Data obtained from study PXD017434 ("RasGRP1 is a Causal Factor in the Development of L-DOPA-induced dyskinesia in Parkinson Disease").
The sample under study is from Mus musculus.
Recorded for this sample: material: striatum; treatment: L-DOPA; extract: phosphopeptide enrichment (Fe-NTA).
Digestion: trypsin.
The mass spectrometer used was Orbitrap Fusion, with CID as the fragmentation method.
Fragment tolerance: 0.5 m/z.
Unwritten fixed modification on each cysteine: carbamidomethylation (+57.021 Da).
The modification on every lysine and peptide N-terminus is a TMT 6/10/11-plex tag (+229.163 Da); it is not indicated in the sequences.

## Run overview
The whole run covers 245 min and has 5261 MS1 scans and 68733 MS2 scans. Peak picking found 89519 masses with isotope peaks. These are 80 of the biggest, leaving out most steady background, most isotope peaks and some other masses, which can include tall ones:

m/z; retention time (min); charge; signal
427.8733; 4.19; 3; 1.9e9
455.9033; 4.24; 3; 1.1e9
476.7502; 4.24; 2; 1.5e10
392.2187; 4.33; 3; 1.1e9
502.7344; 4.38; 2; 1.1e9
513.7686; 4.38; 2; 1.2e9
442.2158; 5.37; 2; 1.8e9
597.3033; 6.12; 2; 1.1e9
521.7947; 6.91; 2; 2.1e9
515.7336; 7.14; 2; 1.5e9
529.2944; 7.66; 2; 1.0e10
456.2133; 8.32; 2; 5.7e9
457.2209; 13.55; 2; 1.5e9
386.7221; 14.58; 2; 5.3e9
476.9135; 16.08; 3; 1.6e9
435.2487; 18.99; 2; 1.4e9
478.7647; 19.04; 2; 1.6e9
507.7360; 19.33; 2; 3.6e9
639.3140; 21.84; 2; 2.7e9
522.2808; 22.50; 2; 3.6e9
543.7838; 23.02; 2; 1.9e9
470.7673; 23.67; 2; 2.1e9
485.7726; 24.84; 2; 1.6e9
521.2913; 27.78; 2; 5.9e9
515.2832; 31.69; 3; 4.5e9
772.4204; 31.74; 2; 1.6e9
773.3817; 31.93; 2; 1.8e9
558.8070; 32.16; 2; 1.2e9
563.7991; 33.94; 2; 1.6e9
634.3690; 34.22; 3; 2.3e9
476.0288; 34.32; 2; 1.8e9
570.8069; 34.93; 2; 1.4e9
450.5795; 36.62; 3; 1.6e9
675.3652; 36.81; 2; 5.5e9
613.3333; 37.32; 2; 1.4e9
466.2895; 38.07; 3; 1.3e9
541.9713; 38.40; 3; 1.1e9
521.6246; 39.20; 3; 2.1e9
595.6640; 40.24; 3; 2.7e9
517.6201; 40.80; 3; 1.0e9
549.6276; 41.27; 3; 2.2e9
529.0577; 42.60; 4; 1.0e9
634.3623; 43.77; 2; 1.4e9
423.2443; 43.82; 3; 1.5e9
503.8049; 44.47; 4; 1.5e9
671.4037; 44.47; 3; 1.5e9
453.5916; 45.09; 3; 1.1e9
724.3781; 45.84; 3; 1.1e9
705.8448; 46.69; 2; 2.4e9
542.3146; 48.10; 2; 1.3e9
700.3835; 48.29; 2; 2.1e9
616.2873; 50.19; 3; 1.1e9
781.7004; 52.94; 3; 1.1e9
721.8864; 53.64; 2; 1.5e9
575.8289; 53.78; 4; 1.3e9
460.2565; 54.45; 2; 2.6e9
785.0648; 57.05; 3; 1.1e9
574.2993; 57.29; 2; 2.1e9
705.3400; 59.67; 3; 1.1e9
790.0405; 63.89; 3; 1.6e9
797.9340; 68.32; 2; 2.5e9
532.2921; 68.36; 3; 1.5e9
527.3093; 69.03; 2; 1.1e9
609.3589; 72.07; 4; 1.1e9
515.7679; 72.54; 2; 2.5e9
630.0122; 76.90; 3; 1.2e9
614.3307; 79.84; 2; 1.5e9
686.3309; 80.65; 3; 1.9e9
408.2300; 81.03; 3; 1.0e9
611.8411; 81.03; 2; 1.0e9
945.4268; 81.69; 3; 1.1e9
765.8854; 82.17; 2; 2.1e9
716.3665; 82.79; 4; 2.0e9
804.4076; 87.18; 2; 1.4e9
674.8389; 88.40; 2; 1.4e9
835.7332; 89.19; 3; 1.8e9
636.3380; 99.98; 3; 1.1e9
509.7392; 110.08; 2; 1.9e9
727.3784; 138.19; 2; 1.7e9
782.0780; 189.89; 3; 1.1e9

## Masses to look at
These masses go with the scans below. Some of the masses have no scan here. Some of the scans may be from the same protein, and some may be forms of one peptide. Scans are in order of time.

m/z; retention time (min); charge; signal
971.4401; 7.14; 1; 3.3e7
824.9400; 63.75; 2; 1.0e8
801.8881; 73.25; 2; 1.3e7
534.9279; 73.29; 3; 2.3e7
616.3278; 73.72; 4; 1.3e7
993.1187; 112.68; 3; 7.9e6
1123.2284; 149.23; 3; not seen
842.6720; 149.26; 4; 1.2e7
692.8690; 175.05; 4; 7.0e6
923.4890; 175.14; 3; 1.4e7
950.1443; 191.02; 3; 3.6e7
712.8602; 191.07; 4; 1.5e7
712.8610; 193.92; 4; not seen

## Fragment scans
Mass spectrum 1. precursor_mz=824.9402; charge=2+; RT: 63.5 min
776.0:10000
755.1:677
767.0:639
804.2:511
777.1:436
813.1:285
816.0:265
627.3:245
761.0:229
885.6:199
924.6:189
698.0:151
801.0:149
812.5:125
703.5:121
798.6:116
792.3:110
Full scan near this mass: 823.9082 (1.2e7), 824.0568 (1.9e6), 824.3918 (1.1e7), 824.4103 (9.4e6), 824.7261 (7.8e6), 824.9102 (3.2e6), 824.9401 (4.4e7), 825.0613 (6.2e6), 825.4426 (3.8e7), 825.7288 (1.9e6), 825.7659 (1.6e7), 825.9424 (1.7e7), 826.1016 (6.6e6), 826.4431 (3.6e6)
Fragment assignments: 627.3 b5-H3PO4; 776.0 parent-H3PO4++; 816.0 parent-H2O++
Best hit: GLASS[Phospho]PTGGALRPR [uncertain, 45%]; or GLAS[Phospho]SPTGGALRPR [outside chance, 10%]; or none of these [uncertain, 45%]
From: Proline-rich transmembrane protein 3 (Prrt3, Q6PE13), if the peptide is right

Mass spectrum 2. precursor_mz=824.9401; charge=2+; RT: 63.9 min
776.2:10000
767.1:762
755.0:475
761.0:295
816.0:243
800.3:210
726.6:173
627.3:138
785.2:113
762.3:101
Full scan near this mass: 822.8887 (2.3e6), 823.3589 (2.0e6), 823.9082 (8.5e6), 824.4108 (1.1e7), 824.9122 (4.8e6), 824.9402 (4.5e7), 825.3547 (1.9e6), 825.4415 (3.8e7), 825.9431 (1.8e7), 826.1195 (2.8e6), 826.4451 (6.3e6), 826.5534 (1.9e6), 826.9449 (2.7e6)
Fragment assignments: 627.3 b5-H3PO4; 776.2 parent-H3PO4++; 816.0 parent-H2O++
Best hit: GLASS[Phospho]PTGGALRPR [uncertain, 45%]; or GLAS[Phospho]SPTGGALRPR [outside chance, 10%]; or GLASSPT[Phospho]GGALRPR [outside chance, 5%]; or none of these [uncertain, 40%]
From: Proline-rich transmembrane protein 3 (Prrt3, Q6PE13), if the peptide is right

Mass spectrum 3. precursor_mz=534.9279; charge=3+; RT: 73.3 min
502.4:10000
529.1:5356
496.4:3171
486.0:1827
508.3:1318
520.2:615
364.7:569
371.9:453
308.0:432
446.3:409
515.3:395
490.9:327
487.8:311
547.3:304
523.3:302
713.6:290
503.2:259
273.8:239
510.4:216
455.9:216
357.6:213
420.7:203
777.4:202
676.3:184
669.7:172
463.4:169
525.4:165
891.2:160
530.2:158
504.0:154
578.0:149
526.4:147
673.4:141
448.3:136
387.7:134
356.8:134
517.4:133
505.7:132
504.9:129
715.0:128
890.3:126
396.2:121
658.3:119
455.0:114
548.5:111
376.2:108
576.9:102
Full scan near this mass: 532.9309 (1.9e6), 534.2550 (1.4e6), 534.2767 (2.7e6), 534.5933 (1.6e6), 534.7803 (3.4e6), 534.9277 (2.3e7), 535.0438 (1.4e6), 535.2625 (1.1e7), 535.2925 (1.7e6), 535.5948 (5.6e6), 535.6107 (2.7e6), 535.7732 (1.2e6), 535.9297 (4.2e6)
Fragment assignments: 547.3 y4; 777.4 y6 +TE; 273.8 b2++ +CR; 308.0 b3-H3PO4++; 364.7 b4-H3PO4++; 502.4 parent-H3PO4+++; 548.5 y4 iso1
Best hit: CRS[Phospho]LTEVCLR [secure, 99%]
From: Proline-rich transmembrane protein 3 (Prrt3, Q6PE13)

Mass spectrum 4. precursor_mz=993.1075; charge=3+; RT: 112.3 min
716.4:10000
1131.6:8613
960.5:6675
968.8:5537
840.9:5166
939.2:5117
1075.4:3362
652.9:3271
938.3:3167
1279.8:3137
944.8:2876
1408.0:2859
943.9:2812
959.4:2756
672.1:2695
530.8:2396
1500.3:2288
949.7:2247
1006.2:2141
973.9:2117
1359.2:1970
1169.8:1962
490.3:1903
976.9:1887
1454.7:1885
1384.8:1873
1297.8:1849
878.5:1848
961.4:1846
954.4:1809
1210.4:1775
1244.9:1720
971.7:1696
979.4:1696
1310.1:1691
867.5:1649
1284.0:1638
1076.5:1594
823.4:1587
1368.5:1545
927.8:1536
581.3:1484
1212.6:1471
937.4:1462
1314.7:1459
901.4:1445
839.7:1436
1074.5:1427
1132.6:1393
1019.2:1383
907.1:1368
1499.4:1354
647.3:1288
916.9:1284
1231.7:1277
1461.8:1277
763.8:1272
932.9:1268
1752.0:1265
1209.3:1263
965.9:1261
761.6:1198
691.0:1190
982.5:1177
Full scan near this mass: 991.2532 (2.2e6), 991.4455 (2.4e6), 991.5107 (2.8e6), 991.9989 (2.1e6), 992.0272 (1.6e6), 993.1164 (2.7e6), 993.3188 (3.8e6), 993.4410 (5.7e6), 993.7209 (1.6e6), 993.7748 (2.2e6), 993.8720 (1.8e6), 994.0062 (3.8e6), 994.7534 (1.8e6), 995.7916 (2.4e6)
Fragment assignments: 490.3 y4; 716.4 y6 +PE; 1169.8 y10; 1297.8 y12 +AG; 1210.4 b9; 1075.4 b19++; 1131.6 b20++ +I; 1244.9 b22++ +PE; 1019.2 y20-H2O++; 1454.7 b13-H3PO4; 867.5 b15-H2O++; 968.8 b18-H3PO4++; 982.5 a7; 840.9 b14++ or y16++; 960.5 parent-H3PO4+++
Best hit: DGEQS[Phospho]PSEASPSAQAGPENIPEPMSR [probable, 85%]; or none of these [outside chance, 15%]
From: Trafficking protein particle complex subunit 12 (Trappc12, Q8K2L8)

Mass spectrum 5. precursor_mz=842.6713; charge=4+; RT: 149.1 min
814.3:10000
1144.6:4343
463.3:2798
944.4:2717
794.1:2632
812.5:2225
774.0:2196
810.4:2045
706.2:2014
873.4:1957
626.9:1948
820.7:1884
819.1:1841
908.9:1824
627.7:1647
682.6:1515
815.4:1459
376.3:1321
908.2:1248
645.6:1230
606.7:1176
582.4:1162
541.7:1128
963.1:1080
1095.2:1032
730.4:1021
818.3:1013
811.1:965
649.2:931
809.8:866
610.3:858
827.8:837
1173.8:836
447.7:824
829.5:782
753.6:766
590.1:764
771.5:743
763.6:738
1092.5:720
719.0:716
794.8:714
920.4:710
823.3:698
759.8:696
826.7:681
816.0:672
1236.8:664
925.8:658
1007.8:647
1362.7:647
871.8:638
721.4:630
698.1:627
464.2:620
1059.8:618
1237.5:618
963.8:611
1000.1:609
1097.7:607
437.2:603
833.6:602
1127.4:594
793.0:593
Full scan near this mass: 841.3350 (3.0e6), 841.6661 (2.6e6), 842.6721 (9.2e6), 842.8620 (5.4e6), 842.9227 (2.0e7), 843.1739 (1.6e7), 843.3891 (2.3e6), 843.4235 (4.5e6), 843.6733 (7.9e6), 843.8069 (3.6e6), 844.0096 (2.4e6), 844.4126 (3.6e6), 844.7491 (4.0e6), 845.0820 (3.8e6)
Fragment assignments: 376.3 y1 +K; 463.3 y2 +S; 610.3 y3 +F; 1092.5 y7; 1236.8 y9 +GS; 447.7 b6++; 626.9 b9++ +VME; 873.4 b15++; 908.9 b16++ +A; 944.4 b17++ +A; 1095.2 b21++; 763.6 y14-H3PO4++; 812.5 y5 or y14++; 818.3 parent-H3PO4++++; 464.2 y2 iso1
Best hit: TSLPQHVMEPPVGAAAAGTSGSS[Phospho]LDSFSK [uncertain, 55%]; or TSLPQHVMEPPVGAAAAGTSGS[Phospho]SLDSFSK [outside chance, 20%]; or TSLPQHVMEPPVGAAAAGTSGSSLDS[Phospho]FSK [outside chance, 10%]; or TSLPQHVMEPPVGAAAAGTS[Phospho]GSSLDSFSK [outside chance, 10%]
From: Proline-rich transmembrane protein 3 (Prrt3, Q6PE13)

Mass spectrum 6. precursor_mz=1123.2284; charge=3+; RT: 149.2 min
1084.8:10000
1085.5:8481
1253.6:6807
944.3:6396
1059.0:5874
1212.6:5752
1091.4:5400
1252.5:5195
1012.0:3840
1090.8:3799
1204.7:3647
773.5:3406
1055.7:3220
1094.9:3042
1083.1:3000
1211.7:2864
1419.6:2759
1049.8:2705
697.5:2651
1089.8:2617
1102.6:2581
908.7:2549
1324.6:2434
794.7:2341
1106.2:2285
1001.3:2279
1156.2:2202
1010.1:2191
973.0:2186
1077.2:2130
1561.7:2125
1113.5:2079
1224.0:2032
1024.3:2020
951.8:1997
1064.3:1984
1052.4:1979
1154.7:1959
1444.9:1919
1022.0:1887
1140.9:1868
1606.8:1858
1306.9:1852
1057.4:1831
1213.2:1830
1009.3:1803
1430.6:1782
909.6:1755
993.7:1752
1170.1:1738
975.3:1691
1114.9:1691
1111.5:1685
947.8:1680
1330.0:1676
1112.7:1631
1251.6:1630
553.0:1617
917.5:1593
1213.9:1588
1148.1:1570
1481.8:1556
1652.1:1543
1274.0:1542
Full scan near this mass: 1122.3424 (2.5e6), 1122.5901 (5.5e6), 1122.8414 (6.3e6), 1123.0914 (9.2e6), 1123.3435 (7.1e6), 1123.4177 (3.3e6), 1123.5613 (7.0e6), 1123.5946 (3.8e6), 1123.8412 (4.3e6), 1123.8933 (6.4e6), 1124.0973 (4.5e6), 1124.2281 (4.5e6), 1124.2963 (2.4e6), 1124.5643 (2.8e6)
Fragment assignments: 697.5 y4; 1481.8 y12; 1010.1 y19++; 1059.0 y20++ +P; 1306.9 y24++; 1419.6 y26++ +PQ; 1252.5 b9; 773.5 b12++ +PPV; 908.7 b16++; 944.3 b17++ +A; 1213.2 b23-H2O++; 1090.8 parent-H3PO4+++
Best hit: TSLPQHVMEPPVGAAAAGTS[Phospho]GSSLDSFSK [outside chance, 25%]; or TSLPQHVMEPPVGAAAAGTSGSS[Phospho]LDSFSK [outside chance, 25%]; or TSLPQHVMEPPVGAAAAGTSGS[Phospho]SLDSFSK [outside chance, 10%]; or TSLPQHVMEPPVGAAAAGTSGSSLDS[Phospho]FSK [outside chance, 10%]; or none of these [outside chance, 30%]
From: Proline-rich transmembrane protein 3 (Prrt3, Q6PE13), if the peptide is right

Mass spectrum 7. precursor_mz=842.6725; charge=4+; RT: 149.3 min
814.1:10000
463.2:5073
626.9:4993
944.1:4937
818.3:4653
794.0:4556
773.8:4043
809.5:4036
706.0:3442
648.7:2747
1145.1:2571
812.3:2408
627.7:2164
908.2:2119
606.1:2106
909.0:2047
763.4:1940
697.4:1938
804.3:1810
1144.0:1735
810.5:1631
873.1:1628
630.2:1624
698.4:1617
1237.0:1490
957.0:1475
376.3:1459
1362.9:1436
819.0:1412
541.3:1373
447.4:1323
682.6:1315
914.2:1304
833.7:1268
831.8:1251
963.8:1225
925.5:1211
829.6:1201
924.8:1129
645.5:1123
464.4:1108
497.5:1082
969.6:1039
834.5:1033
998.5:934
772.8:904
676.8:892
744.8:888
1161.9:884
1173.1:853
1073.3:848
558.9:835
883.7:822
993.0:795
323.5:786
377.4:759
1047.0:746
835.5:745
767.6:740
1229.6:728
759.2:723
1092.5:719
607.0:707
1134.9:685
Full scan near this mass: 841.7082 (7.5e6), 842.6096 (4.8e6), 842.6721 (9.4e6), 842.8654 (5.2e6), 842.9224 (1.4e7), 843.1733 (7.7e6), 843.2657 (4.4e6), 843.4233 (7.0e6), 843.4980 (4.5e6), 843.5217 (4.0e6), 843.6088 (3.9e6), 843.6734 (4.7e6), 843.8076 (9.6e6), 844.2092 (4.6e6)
Fragment assignments: 376.3 y1 +K; 463.2 y2 +S; 697.4 y4 +SF; 925.5 y6 +LD; 1092.5 y7 +S[Phospho]; 883.7 y16++; 447.4 b6++; 626.9 b9++ +VME; 773.8 b12++ +PPV; 873.1 b15++ +GAA; 944.1 b17++ +AA; 541.3 y8-H3PO4++; 763.4 y14-H3PO4++; 1173.1 b23-H3PO4++; 812.3 y5 or y14++; 818.3 parent-H3PO4++++; 464.4 y2 iso1
Best hit: TSLPQHVMEPPVGAAAAGTSGSS[Phospho]LDSFSK [uncertain, 50%]; or TSLPQHVMEPPVGAAAAGTS[Phospho]GSSLDSFSK [outside chance, 20%]; or TSLPQHVMEPPVGAAAAGTSGS[Phospho]SLDSFSK [outside chance, 15%]; or TSLPQHVMEPPVGAAAAGT[Phospho]SGSSLDSFSK [outside chance, 10%]
From: Proline-rich transmembrane protein 3 (Prrt3, Q6PE13)

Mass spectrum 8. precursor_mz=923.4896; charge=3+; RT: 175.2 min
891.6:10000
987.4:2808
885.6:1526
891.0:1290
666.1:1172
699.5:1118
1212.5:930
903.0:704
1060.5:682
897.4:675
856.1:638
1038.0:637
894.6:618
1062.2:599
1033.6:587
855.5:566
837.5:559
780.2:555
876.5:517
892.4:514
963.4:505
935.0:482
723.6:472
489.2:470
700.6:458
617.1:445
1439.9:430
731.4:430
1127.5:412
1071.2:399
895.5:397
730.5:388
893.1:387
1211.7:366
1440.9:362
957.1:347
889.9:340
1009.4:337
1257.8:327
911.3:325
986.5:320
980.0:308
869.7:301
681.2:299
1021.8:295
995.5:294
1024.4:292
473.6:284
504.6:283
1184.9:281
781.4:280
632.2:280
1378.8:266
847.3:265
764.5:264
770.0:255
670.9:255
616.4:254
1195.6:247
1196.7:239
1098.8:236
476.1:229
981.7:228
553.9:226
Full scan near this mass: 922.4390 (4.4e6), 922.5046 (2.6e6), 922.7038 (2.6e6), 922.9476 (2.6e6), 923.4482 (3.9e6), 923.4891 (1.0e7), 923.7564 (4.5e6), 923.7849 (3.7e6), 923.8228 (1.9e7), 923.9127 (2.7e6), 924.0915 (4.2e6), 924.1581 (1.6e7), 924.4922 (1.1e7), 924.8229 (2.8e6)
Fragment assignments: 489.2 y4; 699.5 y6 +PI; 963.4 y8 +PS[Phospho]; 1060.5 y9 +P; 987.4 y17++; 995.5 b9; 1211.7 b11 +SE; 730.5 y13-H3PO4++; 986.5 b18-H3PO4++; 891.0 parent-H3PO4+++; 700.6 y6 iso1
Best hit: GSVGPAPSLSELDLRPPS[Phospho]PINLSR [probable, 90%]
From: Proline-rich transmembrane protein 3 (Prrt3, Q6PE13)

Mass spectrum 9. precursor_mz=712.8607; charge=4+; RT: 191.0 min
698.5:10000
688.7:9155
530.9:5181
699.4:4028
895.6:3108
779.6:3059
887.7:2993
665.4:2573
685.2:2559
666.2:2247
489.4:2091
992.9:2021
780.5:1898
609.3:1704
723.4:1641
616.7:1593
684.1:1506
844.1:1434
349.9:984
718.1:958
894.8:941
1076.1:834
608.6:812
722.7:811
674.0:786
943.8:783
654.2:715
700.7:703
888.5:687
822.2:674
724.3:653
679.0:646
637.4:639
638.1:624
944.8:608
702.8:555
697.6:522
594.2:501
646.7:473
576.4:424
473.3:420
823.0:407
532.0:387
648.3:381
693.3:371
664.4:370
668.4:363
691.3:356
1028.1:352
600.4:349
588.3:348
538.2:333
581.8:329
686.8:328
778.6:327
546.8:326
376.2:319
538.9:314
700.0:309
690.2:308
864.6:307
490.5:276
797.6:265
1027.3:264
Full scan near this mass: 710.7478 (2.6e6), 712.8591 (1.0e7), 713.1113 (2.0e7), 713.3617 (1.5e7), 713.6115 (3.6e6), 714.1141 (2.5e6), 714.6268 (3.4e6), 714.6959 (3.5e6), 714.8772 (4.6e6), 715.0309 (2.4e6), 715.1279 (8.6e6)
Fragment assignments: 489.4 y4; 530.9 y9++; 665.4 y11++ +LR; 723.4 y12++ +D; 779.6 y13++ +L; 844.1 y14++ +E; 887.7 y15++ +S; 718.1 y18+++ +PS[Phospho]L; 473.3 b3 +GSV; 698.5 b6 +GPA; 349.9 b6++; 616.7 y11-H3PO4++; 674.0 y12-H3PO4++; 864.6 b8-H3PO4; 609.3 b5-H2O or y10++; 894.8 b16-H3PO4++ or b15++; 688.7 parent-H3PO4++++; 490.5 y4 iso1
Best hit: GSVGPAPS[Phospho]LSELDLRPPS[Phospho]PINLSR [probable, 85%]; or GSVGPAPSLS[Phospho]ELDLRPPS[Phospho]PINLSR [outside chance, 10%]
From: Proline-rich transmembrane protein 3 (Prrt3, Q6PE13)

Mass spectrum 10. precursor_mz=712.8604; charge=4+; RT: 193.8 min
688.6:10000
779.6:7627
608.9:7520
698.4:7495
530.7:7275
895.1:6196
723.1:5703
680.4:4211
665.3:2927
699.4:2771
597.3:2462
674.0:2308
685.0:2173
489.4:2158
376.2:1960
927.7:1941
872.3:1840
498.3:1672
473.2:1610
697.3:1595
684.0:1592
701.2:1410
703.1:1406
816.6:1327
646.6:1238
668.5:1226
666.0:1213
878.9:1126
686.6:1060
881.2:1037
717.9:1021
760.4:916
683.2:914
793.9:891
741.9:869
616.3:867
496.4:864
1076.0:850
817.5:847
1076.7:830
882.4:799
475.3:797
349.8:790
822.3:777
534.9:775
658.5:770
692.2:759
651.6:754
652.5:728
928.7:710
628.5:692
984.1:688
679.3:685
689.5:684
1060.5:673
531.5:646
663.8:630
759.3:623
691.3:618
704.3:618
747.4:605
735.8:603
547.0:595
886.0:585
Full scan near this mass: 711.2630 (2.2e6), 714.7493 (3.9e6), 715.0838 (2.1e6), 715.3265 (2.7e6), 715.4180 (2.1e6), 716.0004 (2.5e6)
Same precursor as scan 9, but 3 min later. A modification may sit on another residue here, which would move the fragments between the two sites. Shared peaks include scan 9's b3, b6, y4, y11++, y12++, y13++ and y18+++.
Fragment assignments: 489.4 y4; 1060.5 y9; 608.9 y10++ +R; 665.3 y11++ +L; 723.1 y12++ +D; 779.6 y13++ +L; 927.7 y15++ +S[Phospho]E; 984.1 y16++ +L; 717.9 y18+++ +PS; 473.2 b3 +GSV; 698.4 b6 +GPA; 703.1 b12++; 760.4 b13++ +D; 895.1 b15++ +LR; 674.0 y12-H3PO4++; 680.4 b6-H2O; 886.0 b15-H2O++; 530.7 y9++ or y14-H3PO4+++; 1076.0 y18++ or b18++; 688.6 parent-H3PO4++++
Best hit: GSVGPAPSLS[Phospho]ELDLRPPS[Phospho]PINLSR [probable, 90%]
From: Proline-rich transmembrane protein 3 (Prrt3, Q6PE13)

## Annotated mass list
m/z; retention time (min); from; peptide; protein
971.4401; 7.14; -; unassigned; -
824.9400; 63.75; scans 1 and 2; GLASS[Phospho]PTGGALRPR (only a guess); Prrt3, if the peptide is right
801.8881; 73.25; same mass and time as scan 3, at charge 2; CRS[Phospho]LTEVCLR; Prrt3
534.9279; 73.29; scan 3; CRS[Phospho]LTEVCLR; Prrt3
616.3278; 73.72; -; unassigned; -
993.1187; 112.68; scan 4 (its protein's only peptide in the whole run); DGEQS[Phospho]PSEASPSAQAGPENIPEPMSR; Trappc12 (rests on one peptide)
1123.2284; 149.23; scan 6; TSLPQHVMEPPVGAAAAGTS[Phospho]GSSLDSFSK (only a guess); Prrt3, if the peptide is right
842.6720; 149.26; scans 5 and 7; TSLPQHVMEPPVGAAAAGTSGSS[Phospho]LDSFSK (site uncertain); Prrt3
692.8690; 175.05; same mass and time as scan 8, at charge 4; GSVGPAPSLSELDLRPPS[Phospho]PINLSR; Prrt3
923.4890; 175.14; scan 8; GSVGPAPSLSELDLRPPS[Phospho]PINLSR; Prrt3
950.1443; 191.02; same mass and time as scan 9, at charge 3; GSVGPAPS[Phospho]LSELDLRPPS[Phospho]PINLSR (site uncertain); Prrt3
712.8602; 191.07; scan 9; GSVGPAPS[Phospho]LSELDLRPPS[Phospho]PINLSR (site uncertain); Prrt3
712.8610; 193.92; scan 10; GSVGPAPSLS[Phospho]ELDLRPPS[Phospho]PINLSR; Prrt3

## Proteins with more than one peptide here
- Scans 3, 5, 7, 8, 9 and 10: 3 peptides of Proline-rich transmembrane protein 3 (Prrt3, Q6PE13). These scans cover residues 782-805 and 863-901 of its 971 residues. Scans 1, 2 and 6 may belong here too.